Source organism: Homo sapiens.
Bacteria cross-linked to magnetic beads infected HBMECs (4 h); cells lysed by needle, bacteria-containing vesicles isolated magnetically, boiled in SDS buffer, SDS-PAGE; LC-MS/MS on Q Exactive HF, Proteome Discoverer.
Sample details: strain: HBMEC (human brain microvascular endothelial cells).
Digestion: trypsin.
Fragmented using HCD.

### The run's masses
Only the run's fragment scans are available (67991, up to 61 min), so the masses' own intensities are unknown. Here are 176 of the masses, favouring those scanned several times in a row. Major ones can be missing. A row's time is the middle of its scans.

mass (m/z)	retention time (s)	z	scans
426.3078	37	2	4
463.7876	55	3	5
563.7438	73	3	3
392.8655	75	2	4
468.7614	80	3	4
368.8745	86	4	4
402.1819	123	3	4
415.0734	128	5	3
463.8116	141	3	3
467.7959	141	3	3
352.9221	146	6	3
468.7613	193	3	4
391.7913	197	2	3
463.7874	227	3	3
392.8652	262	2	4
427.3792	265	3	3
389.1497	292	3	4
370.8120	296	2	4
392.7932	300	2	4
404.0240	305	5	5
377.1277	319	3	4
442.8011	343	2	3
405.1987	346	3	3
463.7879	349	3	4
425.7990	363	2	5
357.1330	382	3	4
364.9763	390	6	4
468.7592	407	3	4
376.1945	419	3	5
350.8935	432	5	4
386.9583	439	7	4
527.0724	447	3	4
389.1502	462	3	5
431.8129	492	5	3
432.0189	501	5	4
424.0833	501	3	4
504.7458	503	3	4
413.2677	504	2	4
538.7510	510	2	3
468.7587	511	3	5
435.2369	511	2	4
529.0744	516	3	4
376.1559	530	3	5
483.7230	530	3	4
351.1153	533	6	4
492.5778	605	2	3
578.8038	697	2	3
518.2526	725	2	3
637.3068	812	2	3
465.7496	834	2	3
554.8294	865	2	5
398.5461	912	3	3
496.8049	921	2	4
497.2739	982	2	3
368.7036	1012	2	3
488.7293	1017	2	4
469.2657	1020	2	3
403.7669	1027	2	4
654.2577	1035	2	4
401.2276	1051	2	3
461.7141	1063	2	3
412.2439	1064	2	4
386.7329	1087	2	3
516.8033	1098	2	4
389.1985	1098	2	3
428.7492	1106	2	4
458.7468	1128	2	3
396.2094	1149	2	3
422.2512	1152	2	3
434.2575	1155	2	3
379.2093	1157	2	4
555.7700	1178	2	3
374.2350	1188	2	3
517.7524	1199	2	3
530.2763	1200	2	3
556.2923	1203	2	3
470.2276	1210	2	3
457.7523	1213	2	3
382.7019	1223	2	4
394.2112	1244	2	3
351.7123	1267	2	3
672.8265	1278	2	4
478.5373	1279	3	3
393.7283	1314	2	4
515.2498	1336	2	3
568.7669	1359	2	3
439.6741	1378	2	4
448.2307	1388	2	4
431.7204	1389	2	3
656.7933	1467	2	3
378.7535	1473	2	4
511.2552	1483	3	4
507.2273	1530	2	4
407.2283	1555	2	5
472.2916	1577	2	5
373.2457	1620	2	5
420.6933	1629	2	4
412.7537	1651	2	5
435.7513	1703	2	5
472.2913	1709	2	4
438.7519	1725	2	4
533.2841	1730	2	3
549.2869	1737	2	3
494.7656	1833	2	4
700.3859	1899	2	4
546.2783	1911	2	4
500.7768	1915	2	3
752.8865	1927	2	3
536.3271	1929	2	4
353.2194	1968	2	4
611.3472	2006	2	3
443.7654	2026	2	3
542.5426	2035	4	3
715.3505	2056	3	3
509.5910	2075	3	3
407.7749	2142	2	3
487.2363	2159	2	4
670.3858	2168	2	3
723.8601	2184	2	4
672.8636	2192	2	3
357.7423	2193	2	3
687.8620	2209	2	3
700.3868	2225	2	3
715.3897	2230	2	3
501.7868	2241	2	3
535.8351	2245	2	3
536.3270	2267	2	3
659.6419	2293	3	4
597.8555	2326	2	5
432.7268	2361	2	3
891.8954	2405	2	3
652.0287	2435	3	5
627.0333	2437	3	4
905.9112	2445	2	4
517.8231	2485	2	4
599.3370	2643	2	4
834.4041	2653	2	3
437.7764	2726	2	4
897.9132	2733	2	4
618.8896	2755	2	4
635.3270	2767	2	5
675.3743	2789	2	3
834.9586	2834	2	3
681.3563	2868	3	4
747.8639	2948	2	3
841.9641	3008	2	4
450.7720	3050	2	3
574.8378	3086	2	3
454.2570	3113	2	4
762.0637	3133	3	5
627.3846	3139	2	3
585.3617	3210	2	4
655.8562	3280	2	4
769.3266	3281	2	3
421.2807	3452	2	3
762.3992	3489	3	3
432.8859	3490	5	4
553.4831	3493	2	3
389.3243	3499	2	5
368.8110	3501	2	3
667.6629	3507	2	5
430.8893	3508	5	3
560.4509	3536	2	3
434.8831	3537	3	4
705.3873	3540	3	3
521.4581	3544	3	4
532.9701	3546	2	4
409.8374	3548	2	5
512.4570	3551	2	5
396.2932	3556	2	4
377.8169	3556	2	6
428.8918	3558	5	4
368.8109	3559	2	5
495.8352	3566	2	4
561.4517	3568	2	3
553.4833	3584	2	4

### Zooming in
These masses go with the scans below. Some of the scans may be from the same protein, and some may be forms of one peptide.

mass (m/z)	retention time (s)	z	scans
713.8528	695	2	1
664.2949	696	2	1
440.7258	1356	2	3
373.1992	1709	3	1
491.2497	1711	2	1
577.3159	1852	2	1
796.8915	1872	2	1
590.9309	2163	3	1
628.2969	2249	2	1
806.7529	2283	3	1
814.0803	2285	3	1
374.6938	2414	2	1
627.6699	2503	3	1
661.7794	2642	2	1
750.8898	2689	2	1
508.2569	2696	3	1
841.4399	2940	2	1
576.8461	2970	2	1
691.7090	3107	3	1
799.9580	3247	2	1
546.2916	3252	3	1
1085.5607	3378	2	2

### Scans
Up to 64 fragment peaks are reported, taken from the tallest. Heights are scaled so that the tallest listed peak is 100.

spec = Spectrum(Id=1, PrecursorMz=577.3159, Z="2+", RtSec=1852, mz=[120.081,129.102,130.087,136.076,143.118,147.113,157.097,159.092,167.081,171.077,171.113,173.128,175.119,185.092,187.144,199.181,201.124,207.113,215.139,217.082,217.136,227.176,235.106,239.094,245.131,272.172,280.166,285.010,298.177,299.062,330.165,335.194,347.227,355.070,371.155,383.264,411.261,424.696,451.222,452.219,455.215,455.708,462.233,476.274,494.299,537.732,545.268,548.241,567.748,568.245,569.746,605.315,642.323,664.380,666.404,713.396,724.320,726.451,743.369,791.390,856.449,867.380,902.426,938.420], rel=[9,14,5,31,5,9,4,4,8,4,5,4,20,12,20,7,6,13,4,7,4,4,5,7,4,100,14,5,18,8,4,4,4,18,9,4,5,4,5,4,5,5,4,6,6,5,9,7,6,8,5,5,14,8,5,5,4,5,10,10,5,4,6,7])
Peak identities: a_2 at 157.10, b_2-H2O at 167.08, SL-CO internal at 173.13, y_1 at 175.12, b_2 at 185.09, LT-CO internal at 187.14, LL-CO internal at 199.18, SL internal at 201.12, LT internal at 215.14, LL internal at 227.18, y_2 at 272.17, b_3-H2O at 280.17, b_3 at 298.18, PTGD internal at 371.16, a_4 at 383.26, b_4 at 411.26, b_5-H2O at 494.30, y_5 at 545.27, y_6 at 642.32, y_7 at 743.37, y_8 at 856.45
Best hit: PSLLTPTGDPR - very high, 99%

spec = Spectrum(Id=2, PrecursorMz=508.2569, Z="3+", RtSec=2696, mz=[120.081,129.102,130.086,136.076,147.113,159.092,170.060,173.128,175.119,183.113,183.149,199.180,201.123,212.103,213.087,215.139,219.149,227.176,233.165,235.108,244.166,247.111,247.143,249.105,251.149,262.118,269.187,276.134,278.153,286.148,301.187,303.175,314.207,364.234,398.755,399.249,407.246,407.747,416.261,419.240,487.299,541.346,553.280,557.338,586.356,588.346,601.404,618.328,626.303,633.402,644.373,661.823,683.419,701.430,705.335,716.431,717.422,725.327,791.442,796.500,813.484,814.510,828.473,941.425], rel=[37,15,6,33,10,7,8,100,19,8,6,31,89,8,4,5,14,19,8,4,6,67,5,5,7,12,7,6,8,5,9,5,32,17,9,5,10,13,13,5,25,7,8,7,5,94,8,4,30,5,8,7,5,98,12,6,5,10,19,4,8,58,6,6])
Peak identities: imm F at 120.08, y_1-H2O at 129.10, y_1-NH3 at 130.09, y_1 at 147.11, a_2 at 173.13, b_2-H2O at 183.11, b_2 at 201.12, y_2 at 244.17, y_3 at 301.19, y_11^2+ at 626.30, y_12^2+ at 661.82, y_13^2+ at 705.34
Best hit: ISAPNVDFNLEGPK, carrying a sodium ion in place of a proton (+21.982 Da) at an undetermined site - high, 90%

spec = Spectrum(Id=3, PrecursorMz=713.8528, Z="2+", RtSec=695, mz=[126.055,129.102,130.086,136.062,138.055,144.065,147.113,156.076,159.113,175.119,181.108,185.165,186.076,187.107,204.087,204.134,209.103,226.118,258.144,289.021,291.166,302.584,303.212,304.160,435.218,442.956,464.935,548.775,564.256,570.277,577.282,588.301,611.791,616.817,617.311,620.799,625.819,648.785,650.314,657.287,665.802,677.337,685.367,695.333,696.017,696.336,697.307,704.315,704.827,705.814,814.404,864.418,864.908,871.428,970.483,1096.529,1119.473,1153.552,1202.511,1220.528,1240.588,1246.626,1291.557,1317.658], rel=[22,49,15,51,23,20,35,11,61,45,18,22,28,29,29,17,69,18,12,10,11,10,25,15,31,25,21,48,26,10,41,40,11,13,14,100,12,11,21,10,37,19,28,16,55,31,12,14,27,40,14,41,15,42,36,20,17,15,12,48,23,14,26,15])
Peak identities: y_1-H2O at 129.10, y_1-NH3 at 130.09, y_1 at 147.11, a_2 at 159.11, b_2 at 187.11, y_2 at 204.13, y_3 at 291.17, y_5 at 435.22, y_11^2+ at 548.78, y_6 at 564.26, y_12^2+ at 577.28, y_13-H2O^2+ at 611.79, y_13^2+ at 620.80, y_8 at 814.40, y_9 at 871.43, y_11 at 1096.53, y_12 at 1153.55, y_13 at 1240.59
Best hit: SVSGPQGHLESGSGK - very high, 99%

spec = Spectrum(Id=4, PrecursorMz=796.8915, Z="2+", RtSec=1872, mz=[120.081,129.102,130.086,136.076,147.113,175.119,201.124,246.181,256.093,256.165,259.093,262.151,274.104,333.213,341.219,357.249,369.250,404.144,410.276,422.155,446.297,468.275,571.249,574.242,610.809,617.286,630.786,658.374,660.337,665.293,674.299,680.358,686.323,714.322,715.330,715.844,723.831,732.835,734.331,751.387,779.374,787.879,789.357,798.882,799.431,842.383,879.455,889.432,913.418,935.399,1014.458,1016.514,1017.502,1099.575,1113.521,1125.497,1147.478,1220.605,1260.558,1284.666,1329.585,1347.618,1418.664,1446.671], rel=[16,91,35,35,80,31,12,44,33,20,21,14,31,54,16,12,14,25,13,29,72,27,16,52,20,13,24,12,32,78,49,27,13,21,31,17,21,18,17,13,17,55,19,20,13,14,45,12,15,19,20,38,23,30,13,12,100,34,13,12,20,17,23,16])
Peak identities: imm F at 120.08, y_1-H2O at 129.10, y_1-NH3 at 130.09, y_1 at 147.11, IS internal at 201.12, y_2 at 246.18, b_3-H2O at 256.09, b_3 at 274.10, y_3 at 333.21, y_4 at 446.30, b_12^2+ at 574.24, y_12^2+ at 610.81, b_13^2+ at 630.79, y_13^2+ at 660.34, b_14-H2O^2+ at 665.29, b_14^2+ at 674.30, y_6 at 680.36, a_7 at 686.32, b_7 at 714.32, b_15^2+ at 723.83, p-H2O^2+ at 787.88, b_9 at 842.38, y_9 at 879.46, b_10 at 913.42, y_10 at 1016.51, b_12 at 1147.48, y_12 at 1220.61, b_13 at 1260.56, b_14-H2O at 1329.59, a_15 at 1418.66, b_15 at 1446.67
Best hit: GSEVGFHGAAPDISVK, carrying a sodium ion in place of a proton (+21.982 Da) at an undetermined site - high, 90%

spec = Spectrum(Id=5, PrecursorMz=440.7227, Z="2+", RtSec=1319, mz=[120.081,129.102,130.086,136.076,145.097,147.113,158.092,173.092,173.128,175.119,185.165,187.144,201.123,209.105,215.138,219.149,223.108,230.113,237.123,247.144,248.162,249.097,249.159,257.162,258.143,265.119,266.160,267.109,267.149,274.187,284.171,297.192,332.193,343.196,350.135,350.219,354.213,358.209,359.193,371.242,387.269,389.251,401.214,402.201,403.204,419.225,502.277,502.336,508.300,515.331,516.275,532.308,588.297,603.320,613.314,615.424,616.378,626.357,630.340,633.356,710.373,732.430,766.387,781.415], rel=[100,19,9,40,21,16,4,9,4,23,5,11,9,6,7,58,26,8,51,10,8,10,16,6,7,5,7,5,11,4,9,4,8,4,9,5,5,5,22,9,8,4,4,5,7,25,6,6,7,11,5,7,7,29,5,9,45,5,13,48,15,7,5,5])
Peak identities: imm Y at 136.08, y_1-NH3 at 158.09, y_1 at 175.12, a_2 at 223.11, y_2-NH3 at 257.16, y_2 at 274.19, y_3-NH3 at 354.21, y_3 at 371.24, y_4 at 502.28, y_5-NH3 at 613.31, y_5 at 630.34
Best hit: SYQMPVR - high, 95%
Further peaks fit a co-eluting peptide: FVTISGQK (2+), giving y_1 at 147.11, b_2 at 247.14, y_3 at 332.19, y_4 at 419.23, y_5 at 532.31, y_6 at 633.36, y_7 at 732.43

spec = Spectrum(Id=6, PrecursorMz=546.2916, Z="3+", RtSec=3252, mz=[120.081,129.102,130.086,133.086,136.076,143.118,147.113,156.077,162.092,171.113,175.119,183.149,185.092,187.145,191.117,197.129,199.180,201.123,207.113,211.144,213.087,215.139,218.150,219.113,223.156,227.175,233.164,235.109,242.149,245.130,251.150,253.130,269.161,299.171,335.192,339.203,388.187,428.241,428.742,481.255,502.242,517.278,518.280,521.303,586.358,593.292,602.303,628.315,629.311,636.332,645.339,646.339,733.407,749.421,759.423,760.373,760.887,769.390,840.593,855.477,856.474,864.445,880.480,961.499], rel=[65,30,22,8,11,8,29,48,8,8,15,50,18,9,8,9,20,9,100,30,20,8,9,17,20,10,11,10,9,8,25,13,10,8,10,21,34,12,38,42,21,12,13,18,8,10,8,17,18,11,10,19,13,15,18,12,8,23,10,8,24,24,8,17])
Peak identities: a_2 at 129.10, y_1-NH3 at 130.09, y_1 at 147.11, y_3 at 335.19, y_5 at 521.30, y_14-NH3^2+ at 760.89, y_14^2+ at 769.39
Best hit: VGIQLPEVELSVSTK, carrying a potassium ion in place of a proton (+37.956 Da) at an undetermined site - very low, 30%

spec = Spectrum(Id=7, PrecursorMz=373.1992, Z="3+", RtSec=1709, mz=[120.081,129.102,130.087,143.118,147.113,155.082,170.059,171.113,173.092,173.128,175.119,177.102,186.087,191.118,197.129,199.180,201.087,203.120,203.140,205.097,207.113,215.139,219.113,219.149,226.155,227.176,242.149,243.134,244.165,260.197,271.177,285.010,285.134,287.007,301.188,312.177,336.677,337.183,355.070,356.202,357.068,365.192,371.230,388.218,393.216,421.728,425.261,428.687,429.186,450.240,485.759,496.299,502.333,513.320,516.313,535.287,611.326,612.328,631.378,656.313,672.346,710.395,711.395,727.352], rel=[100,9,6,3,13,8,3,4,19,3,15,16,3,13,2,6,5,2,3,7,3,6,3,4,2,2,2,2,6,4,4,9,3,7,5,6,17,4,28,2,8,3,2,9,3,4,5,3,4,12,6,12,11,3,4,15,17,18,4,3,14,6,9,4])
Peak identities: imm F at 120.08, y_1-H2O at 129.10, y_1-NH3 at 130.09, GL-CO internal at 143.12, y_1 at 147.11, GP internal at 155.08, GL internal at 171.11, AGG internal at 186.09, a_2 at 191.12, b_2 at 219.11, y_2-H2O at 226.16, y_2 at 244.17, HF internal at 285.13, y_3 at 301.19, y_6^2+ at 336.68, GGLH internal at 365.19, y_4 at 388.22, y_7^2+ at 393.22, y_8^2+ at 421.73, HFSG internal at 429.19, y_9^2+ at 450.24, y_10^2+ at 485.76, y_5 at 535.29, y_6 at 672.35
Best hit: FAGGLHFSGPK - very high, 99%

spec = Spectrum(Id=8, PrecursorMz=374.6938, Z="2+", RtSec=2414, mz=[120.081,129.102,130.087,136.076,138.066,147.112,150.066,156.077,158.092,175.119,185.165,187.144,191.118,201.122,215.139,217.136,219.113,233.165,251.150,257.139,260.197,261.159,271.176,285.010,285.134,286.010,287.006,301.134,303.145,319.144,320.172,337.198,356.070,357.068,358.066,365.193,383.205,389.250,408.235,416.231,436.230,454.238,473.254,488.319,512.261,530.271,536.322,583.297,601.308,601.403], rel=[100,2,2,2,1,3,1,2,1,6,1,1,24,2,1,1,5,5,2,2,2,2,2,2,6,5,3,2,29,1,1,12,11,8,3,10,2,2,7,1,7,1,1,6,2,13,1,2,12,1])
Peak identities: imm F at 120.08, a_2 at 191.12, b_2 at 219.11, LH internal at 251.15, y_2-H2O at 285.13, y_2 at 303.15, GGLH internal at 365.19, y_3 at 416.23, y_4 at 473.25, y_5 at 530.27, b_6 at 583.30, y_6 at 601.31
Best hit: FAGGLHF - very high, 99%

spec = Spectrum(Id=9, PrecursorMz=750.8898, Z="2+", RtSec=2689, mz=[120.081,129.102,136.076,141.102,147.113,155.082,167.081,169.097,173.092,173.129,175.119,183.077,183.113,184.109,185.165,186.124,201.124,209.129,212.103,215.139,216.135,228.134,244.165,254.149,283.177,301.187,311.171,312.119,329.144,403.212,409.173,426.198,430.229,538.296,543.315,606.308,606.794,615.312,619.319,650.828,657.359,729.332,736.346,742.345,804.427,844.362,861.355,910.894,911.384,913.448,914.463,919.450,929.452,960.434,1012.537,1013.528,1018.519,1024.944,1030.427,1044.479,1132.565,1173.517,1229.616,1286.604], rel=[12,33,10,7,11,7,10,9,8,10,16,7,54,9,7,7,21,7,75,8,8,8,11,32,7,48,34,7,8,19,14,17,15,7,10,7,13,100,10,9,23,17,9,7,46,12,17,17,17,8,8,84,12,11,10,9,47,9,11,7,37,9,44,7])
Relative to scan 2, the neutral mass is about 21.98 Da lighter. The peaks in common include that scan's b_2, y_1, y_2 and y_3. Shifted by that mass, divided by the ion's charge: scan 2's y_11^2+ to 615.31, y_12^2+ to 650.83.
Peak identities: imm F at 120.08, y_1-H2O at 129.10, AP-CO internal at 141.10, y_1 at 147.11, GP internal at 155.08, AP internal at 169.10, a_2 at 173.13, b_2-H2O at 183.11, PN-CO internal at 184.11, b_2 at 201.12, PN internal at 212.10, NL internal at 228.13, y_2 at 244.17, b_3-H2O at 254.15, y_3-H2O at 283.18, y_3 at 301.19, PNV internal at 311.17, NVD internal at 329.14, PNVD internal at 426.20, y_4 at 430.23, y_5 at 543.32, y_11-H2O^2+ at 606.31, y_11-NH3^2+ at 606.79, y_11^2+ at 615.31, y_12^2+ at 650.83, y_6 at 657.36, y_7 at 804.43, y_8 at 919.45, y_9 at 1018.52, y_10 at 1132.57, y_11 at 1229.62
Best hit: ISAPNVDFNLEGPK - very high, 99%

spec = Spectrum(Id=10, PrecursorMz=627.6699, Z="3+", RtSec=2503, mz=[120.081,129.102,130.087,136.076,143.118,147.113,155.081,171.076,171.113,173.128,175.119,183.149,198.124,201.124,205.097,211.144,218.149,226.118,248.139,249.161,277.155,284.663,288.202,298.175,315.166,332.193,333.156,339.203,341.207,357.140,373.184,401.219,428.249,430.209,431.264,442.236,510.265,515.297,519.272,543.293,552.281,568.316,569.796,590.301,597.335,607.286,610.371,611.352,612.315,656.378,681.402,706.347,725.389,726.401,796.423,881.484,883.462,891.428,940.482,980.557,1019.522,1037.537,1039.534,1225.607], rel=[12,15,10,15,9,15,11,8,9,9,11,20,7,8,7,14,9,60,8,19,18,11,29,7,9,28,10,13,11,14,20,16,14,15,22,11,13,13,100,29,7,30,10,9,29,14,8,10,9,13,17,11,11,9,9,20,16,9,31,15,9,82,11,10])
Peak identities: imm F at 120.08, y_1-H2O at 129.10, y_1-NH3 at 130.09, GI-CO internal at 143.12, y_1 at 147.11, PG internal at 155.08, GI internal at 171.11, a_2 at 183.15, PQ-CO internal at 198.12, y_2-NH3 at 201.12, FG internal at 205.10, b_2 at 211.14, y_2 at 218.15, PQ internal at 226.12, y_5^2+ at 284.66, y_3-NH3 at 315.17, y_3 at 332.19, QFG internal at 333.16, b_3 at 339.20, y_6^2+ at 341.21, PGSD internal at 357.14, PQF internal at 373.18, PQFG internal at 430.21, y_4 at 431.26, y_8^2+ at 442.24, y_10-H2O^2+ at 510.27, a_5 at 515.30, y_10^2+ at 519.27, b_5 at 543.29, y_5 at 568.32, y_11^2+ at 569.80, PGSDLH internal at 607.29, b_6 at 656.38, y_6 at 681.40, b_7-H2O at 725.39, y_7 at 796.42, y_8 at 883.46, y_9 at 940.48, y_10-H2O at 1019.52, y_10 at 1037.54, y_12 at 1225.61
Best hit: LPQFGISTPGSDLHVNAK - very high, 99%

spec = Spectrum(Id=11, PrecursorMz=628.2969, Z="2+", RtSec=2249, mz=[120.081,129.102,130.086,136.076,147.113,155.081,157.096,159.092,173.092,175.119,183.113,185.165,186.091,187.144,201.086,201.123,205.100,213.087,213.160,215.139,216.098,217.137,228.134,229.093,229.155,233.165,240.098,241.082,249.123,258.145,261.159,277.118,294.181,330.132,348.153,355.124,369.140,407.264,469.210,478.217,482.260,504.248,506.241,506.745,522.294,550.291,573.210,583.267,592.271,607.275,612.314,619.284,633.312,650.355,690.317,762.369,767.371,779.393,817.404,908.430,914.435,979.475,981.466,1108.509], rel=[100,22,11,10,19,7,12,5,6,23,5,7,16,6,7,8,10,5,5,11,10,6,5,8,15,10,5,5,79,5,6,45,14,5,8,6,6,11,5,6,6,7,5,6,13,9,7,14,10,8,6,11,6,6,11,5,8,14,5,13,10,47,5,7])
Peak identities: imm F at 120.08, y_1-H2O at 129.10, y_1-NH3 at 130.09, y_1 at 147.11, EA-CO internal at 173.09, EA internal at 201.09, LF-CO internal at 233.17, a_2 at 249.12, LF internal at 261.16, b_2 at 277.12, y_2 at 294.18, EAE internal at 330.13, b_3 at 348.15, y_3 at 407.26, QDLF internal at 504.25, y_4 at 522.29, p-H2O^2+ at 619.28, y_5-NH3 at 633.31, y_5 at 650.36, y_6-NH3 at 762.37, y_6 at 779.39, y_7 at 908.43, y_8 at 979.48, y_9 at 1108.51
Best hit: FEAEEQDLFK - very high, 99%

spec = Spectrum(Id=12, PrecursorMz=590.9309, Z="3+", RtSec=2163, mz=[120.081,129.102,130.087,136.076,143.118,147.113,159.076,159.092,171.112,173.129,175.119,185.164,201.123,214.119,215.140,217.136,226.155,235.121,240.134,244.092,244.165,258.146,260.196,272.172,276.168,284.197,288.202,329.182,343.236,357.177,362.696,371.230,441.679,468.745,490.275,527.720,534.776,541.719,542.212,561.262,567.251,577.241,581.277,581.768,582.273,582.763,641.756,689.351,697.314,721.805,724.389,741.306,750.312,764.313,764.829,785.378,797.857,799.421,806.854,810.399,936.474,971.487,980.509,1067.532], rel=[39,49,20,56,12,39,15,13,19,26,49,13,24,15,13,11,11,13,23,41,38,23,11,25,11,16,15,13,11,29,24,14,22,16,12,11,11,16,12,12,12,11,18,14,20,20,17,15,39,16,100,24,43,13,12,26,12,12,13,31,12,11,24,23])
Peak identities: y_1-H2O at 129.10, y_1-NH3 at 130.09, y_1 at 147.11, b_2 at 159.08, y_2-H2O at 226.16, y_2 at 244.17, b_4 at 329.18, y_17^3+ at 567.25, y_7 at 689.35, y_14^2+ at 721.81, y_15-H2O^2+ at 741.31, y_15^2+ at 750.31, y_16^2+ at 806.85
Best hit: ASLGSLEGEAEAEASSPK with a calcium ion in place of two protons (+37.947 Da); the site is not settled - low, 40%

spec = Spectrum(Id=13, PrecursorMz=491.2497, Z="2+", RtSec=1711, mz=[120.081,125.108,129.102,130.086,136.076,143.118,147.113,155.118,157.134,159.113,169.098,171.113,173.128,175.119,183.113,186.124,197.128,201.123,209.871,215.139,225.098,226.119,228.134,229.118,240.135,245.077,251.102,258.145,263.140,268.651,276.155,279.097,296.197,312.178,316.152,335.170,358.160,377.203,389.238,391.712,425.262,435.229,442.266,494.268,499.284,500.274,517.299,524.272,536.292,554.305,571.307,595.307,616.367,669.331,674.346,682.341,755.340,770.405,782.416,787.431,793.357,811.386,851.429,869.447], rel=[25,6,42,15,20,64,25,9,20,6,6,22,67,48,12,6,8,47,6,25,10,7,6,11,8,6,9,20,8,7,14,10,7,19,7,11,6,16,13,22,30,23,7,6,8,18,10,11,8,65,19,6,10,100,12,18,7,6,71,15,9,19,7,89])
Peak identities: imm F at 120.08, y_1-H2O at 129.10, y_1-NH3 at 130.09, a_2 at 143.12, y_1 at 147.11, b_2 at 171.11, y_2-H2O at 258.15, y_2 at 276.16, y_3 at 377.20, y_4 at 524.27, y_5 at 595.31, y_6 at 682.34, y_7 at 811.39
Best hit: GLESAFTEK - very high, 99%

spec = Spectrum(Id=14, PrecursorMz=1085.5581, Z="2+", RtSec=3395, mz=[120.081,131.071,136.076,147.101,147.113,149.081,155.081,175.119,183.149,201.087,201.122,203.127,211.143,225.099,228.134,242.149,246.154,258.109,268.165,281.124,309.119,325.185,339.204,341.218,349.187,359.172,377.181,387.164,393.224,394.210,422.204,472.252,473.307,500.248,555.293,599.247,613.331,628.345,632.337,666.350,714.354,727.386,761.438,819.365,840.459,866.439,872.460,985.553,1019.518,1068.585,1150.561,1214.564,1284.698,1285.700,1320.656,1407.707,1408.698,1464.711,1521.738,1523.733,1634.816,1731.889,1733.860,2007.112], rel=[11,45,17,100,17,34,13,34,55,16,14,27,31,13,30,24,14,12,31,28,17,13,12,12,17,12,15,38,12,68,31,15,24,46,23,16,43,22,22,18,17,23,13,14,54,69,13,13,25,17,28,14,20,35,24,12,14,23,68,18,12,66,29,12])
Peak identities: y_1 at 175.12, LGG internal at 228.13, y_2 at 246.15, GPL internal at 268.17, b_4-NH3 at 309.12, PLGG internal at 325.19, b_5-NH3 at 422.20, y_11^2+ at 632.34, y_7 at 761.44, y_17^2+ at 866.44, y_8-H2O at 872.46, y_9 at 1019.52, y_10 at 1150.56, y_12 at 1320.66, y_13 at 1407.71, y_14 at 1464.71, y_15 at 1521.74, y_16 at 1634.82, y_17 at 1731.89
Best hit: GNGPLPLGGSGLMEEMSALLAR - very high, 98%

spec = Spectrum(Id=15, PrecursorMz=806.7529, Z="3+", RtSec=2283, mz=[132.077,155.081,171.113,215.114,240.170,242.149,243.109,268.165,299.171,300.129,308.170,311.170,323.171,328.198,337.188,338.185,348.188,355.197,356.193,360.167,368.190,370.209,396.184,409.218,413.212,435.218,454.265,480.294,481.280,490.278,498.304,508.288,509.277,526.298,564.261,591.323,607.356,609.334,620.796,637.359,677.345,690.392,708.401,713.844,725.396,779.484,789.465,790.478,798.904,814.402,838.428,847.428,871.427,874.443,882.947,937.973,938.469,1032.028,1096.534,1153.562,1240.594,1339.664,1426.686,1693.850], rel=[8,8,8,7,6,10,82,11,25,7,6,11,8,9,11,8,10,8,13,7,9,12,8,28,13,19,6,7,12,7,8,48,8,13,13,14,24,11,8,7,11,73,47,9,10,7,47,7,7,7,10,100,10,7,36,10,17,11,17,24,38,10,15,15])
Compared with scan 3, the neutral mass is about 991.55 Da heavier. Recurring here: that scan's y_5, y_6, y_8, y_9, y_11, y_12, y_13 and y_13^2+.
Peak identities: PG internal at 155.08, IG internal at 171.11, a_3 at 215.11, QI internal at 242.15, b_3 at 243.11, PGL internal at 268.17, GQI internal at 299.17, GHL internal at 308.17, a_4 at 328.20, b_4-H2O at 338.19, y_4 at 348.19, PGLS internal at 355.20, b_4 at 356.19, GLQA internal at 370.21, b_5-NH3 at 396.18, b_5 at 413.21, y_5 at 435.22, PGLSV internal at 454.27, a_6 at 498.30, b_6-H2O at 508.29, b_6-NH3 at 509.28, b_6 at 526.30, y_6 at 564.26, y_13^2+ at 620.80, y_7 at 677.35, y_15^2+ at 713.84, b_8 at 725.40, y_17^2+ at 798.90, y_8 at 814.40, y_18-H2O^2+ at 838.43, y_18^2+ at 847.43, y_9 at 871.43, y_19-NH3^2+ at 874.44, y_19^2+ at 882.95, y_20-H2O^2+ at 937.97, y_20-NH3^2+ at 938.47, y_22^2+ at 1032.03, y_11 at 1096.53, y_12 at 1153.56, y_13 at 1240.59, y_14 at 1339.66, y_15 at 1426.69, y_18 at 1693.85
Best hit: GGQIGLQAPGLSVSGPQGHLESGSGK - very high, 99%

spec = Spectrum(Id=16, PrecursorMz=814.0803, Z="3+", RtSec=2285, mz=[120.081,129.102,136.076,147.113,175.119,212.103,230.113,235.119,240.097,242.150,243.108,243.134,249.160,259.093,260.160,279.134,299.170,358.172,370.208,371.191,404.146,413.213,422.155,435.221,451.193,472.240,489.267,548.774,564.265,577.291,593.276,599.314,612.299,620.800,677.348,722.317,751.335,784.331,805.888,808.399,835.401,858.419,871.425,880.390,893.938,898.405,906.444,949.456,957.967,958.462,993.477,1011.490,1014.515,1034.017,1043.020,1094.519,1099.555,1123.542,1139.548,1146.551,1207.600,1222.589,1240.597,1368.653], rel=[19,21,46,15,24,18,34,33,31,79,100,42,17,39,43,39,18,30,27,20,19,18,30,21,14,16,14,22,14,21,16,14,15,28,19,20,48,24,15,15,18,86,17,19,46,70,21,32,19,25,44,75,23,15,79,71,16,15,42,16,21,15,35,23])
Peak identities: no ion series assigned
Best hit: no reliable match

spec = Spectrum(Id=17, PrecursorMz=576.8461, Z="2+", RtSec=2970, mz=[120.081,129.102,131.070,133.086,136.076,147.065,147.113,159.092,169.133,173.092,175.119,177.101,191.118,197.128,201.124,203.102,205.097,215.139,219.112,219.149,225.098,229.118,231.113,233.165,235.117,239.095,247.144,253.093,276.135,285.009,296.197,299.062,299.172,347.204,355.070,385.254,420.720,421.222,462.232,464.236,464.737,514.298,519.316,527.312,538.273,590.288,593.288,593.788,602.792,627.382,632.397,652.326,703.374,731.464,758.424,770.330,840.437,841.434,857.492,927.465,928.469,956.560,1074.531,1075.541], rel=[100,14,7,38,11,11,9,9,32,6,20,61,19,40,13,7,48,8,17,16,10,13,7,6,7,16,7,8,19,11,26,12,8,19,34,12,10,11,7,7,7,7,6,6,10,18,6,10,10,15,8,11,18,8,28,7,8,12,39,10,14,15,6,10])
Peak identities: a_2 at 169.13, y_1 at 175.12, b_2 at 197.13, b_3 at 296.20, y_3 at 385.25, y_4 at 514.30, y_9^2+ at 527.31, y_5 at 627.38, y_6 at 758.42, y_7 at 857.49, y_8 at 956.56
Best hit: VPVVMLEPIR - very high, 99%
Further peaks fit a co-eluting peptide: GFAFVEFSHLQDATR (3+), giving b_2 at 205.10, b_3 at 276.14, y_3 at 347.20, y_4 at 462.23, y_5 at 590.29, y_6 at 703.37, y_7 at 840.44, y_8 at 927.47, y_9 at 1074.53

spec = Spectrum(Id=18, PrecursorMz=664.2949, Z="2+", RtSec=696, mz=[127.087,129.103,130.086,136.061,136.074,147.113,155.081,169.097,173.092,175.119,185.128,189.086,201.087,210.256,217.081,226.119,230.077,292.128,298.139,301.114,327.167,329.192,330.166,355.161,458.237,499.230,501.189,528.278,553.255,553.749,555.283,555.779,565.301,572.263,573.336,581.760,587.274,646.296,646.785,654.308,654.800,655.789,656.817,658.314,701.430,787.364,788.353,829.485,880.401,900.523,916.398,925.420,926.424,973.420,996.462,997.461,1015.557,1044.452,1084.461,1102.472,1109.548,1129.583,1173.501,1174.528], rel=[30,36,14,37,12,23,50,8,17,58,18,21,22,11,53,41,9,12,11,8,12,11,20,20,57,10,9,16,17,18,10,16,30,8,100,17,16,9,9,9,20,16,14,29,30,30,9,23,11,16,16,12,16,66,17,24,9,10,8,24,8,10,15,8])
Peak identities: a_2 at 127.09, b_2 at 155.08, y_1 at 175.12, b_3 at 226.12, PAE internal at 298.14, a_4 at 327.17, b_4 at 355.16, y_4 at 458.24, y_5 at 587.27, y_6 at 658.31, y_7 at 787.36, y_8 at 916.40, y_9 at 973.42, y_10-H2O at 1084.46, y_10 at 1102.47, y_11 at 1173.50
Best hit: GPAEGEEAEPADR - very high, 99%

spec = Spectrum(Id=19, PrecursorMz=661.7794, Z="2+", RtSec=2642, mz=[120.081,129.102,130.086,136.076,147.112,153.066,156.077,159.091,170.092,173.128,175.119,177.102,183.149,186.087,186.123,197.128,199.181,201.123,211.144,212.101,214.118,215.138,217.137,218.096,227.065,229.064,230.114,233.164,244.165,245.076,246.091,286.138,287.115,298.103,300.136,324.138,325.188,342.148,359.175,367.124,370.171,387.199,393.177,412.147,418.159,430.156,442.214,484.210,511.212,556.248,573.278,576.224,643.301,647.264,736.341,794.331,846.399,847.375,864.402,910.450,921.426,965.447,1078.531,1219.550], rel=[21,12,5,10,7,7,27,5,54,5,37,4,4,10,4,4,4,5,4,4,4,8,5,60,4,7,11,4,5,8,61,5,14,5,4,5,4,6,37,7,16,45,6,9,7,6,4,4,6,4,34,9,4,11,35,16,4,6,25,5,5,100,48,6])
Peak identities: imm F at 120.08, y_1 at 156.08, b_2-H2O at 227.07, b_2 at 245.08, y_2 at 287.12, b_3-H2O at 298.10, y_6^2+ at 324.14, b_4-H2O at 412.15, y_3 at 418.16, b_4 at 430.16, b_5-H2O at 511.21, y_5 at 576.22, y_6 at 647.26, y_7 at 794.33
Best hit: EDANVFASAMMH - very high, 99%

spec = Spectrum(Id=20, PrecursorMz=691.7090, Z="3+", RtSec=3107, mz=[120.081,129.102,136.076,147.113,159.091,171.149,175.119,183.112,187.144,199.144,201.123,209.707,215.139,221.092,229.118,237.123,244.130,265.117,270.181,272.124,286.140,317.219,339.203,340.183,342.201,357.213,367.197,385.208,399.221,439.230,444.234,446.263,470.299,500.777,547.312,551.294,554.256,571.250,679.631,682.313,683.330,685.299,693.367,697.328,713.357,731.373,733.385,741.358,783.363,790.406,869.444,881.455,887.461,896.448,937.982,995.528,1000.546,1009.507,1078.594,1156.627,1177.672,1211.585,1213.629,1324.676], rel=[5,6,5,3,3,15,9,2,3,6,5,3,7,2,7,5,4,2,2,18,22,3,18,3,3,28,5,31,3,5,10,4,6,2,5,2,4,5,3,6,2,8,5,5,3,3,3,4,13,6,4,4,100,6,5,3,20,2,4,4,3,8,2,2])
Peak identities: imm Y at 136.08, a_2 at 171.15, y_1 at 175.12, b_2 at 199.14, EVI internal at 342.20, y_3 at 439.23, y_4 at 554.26, y_5 at 682.31, y_12^2+ at 731.37, y_6 at 783.36, y_15^2+ at 887.46, y_7 at 896.45, y_16^2+ at 937.98, y_8 at 995.53, b_10 at 1078.59, b_11 at 1177.67, y_10 at 1211.59, y_11 at 1324.68
Best hit: VVTLAQHISEVITQDYTR - very high, 99%

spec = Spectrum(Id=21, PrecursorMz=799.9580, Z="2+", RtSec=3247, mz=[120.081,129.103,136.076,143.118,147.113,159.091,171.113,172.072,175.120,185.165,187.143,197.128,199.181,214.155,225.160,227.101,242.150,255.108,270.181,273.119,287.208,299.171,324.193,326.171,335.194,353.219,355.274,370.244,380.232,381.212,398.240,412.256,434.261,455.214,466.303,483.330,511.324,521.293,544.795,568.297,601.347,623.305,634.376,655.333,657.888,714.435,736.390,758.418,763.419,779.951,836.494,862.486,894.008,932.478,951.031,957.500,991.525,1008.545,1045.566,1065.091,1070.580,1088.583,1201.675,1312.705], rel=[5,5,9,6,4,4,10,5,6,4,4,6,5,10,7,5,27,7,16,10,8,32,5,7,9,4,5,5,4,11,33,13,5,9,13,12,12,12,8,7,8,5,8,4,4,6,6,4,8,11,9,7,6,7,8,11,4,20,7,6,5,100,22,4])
Peak identities: a_2 at 129.10, GI-CO internal at 143.12, y_1 at 147.11, GI internal at 171.11, IQ-CO internal at 214.16, PE internal at 227.10, IQ internal at 242.15, b_3 at 270.18, GIQ internal at 299.17, PEV internal at 326.17, y_3 at 335.19, a_4 at 370.24, b_4-H2O at 380.23, b_4-NH3 at 381.21, b_4 at 398.24, GIQL internal at 412.26, y_4 at 434.26, PEVE internal at 455.21, a_5 at 483.33, b_5 at 511.32, y_5 at 521.29, y_10^2+ at 544.80, PEVEL internal at 568.30, y_6 at 634.38, PEVELS internal at 655.33, y_7 at 763.42, b_8 at 836.49, y_8 at 862.49, y_9 at 991.53, y_10-H2O at 1070.58, y_10 at 1088.58, y_11 at 1201.68, y_12-NH3 at 1312.71
Best hit: VGIQLPEVELSVSTK - very high, 99%

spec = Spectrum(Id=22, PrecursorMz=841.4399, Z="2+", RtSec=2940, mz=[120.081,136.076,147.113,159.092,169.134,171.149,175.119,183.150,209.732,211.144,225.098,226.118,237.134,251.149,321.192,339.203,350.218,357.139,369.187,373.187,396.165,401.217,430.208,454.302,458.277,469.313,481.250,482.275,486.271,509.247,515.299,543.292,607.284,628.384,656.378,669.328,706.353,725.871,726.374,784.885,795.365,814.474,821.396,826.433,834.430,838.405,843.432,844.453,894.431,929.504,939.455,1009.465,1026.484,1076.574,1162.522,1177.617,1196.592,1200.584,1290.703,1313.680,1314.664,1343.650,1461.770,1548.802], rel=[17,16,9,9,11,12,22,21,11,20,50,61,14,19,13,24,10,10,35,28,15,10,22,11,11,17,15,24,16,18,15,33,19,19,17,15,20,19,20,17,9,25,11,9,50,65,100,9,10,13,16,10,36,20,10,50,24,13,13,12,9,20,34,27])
Compared with scan 10, the neutral mass is about 199.12 Da lighter. The peaks in common include that scan's b_2, b_3, b_5 and b_6. Shifted by that mass: that scan's y_5 to 369.19 (y_3 here), y_6 to 482.28 (y_4 here), y_10 to 838.41 (y_8 here), y_12 to 1026.48 (y_10 here).
Peak identities: imm F at 120.08, a_2 at 183.15, b_2 at 211.14, b_3-H2O at 321.19, b_3 at 339.20, LHV internal at 350.22, PGSD internal at 357.14, y_3 at 369.19, PQF internal at 373.19, PQFG internal at 430.21, a_4 at 458.28, y_4 at 482.28, b_4 at 486.27, a_5 at 515.30, b_5 at 543.29, PGSDLH internal at 607.28, a_6 at 628.38, b_6 at 656.38, b_14^2+ at 725.87, b_7-NH3 at 726.37, y_15^2+ at 784.89, y_8 at 838.41, b_8 at 844.45, y_9 at 939.46, y_10-NH3 at 1009.47, y_10 at 1026.48, y_12 at 1196.59, b_12 at 1200.58, b_13 at 1313.68, y_13 at 1343.65
Best hit: LPQFGISTPGSDLHVN - high, 90%

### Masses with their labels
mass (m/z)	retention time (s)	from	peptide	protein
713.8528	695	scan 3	SVSGPQGHLESGSGK	AHNAK
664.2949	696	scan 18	GPAEGEEAEPADR	PPP1R12C
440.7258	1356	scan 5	SYQMPVR	PPP1R12C
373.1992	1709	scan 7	FAGGLHFSGPK	AHNAK
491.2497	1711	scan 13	GLESAFTEK	AKAP13
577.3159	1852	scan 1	PSLLTPTGDPR	NCOR2
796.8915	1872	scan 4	GSEVGFHGAAPDISVK and a sodium ion in place of a proton (+21.982 Da), position not fixed by the fragments	AHNAK
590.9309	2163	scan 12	ASLGSLEGEAEAEASSPK with a calcium ion in place of two protons (+37.947 Da) (unlocalised) (only a guess)	AHNAK, if the peptide is right
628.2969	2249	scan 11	FEAEEQDLFK	EHD1
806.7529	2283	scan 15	GGQIGLQAPGLSVSGPQGHLESGSGK	AHNAK
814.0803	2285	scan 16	unlabelled	-
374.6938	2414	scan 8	FAGGLHF	AHNAK
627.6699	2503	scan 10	LPQFGISTPGSDLHVNAK	AHNAK
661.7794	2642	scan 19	EDANVFASAMMH	ENAH
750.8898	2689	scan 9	ISAPNVDFNLEGPK	AHNAK
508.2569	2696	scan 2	ISAPNVDFNLEGPK, carrying a sodium ion in place of a proton (+21.982 Da) at an undetermined site	AHNAK
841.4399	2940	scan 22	LPQFGISTPGSDLHVN	AHNAK
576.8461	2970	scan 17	VPVVMLEPIR	TRIM24
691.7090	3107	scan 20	VVTLAQHISEVITQDYTR	NCOR2
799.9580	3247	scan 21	VGIQLPEVELSVSTK	AHNAK
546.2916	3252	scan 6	VGIQLPEVELSVSTK + a potassium ion in place of a proton (+37.956 Da) (site open) (only a guess)	AHNAK, if the peptide is right
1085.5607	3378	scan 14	GNGPLPLGGSGLMEEMSALLAR	ENAH

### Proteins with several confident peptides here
- Scans 1 and 20: 2 peptides of Nuclear receptor corepressor 2 (NCOR2, Q9Y618). These scans cover residues 942-952 and 2129-2146 of its 2514 residues.
- Scans 2, 3, 4, 7, 8, 9, 10, 15, 21 and 22: 9 peptides of Neuroblast differentiation-associated protein AHNAK (AHNAK, Q09666). These scans cover residues 5408-5425, 5447-5460, 5529-5544, 5613-5623, 5630-5655 and 5874-5888 of its 5890 residues. Scans 6 and 12 may belong here too.
- Scans 5 and 18: 2 peptides of Protein phosphatase 1 regulatory subunit 12C (PPP1R12C, Q9BZL4). These scans cover residues 532-538 and 634-646 of its 782 residues.
- Scans 14 and 19: 2 peptides of Protein enabled homolog (ENAH, Q8N8S7). These scans cover residues 95-106 and 433-454 of its 591 residues.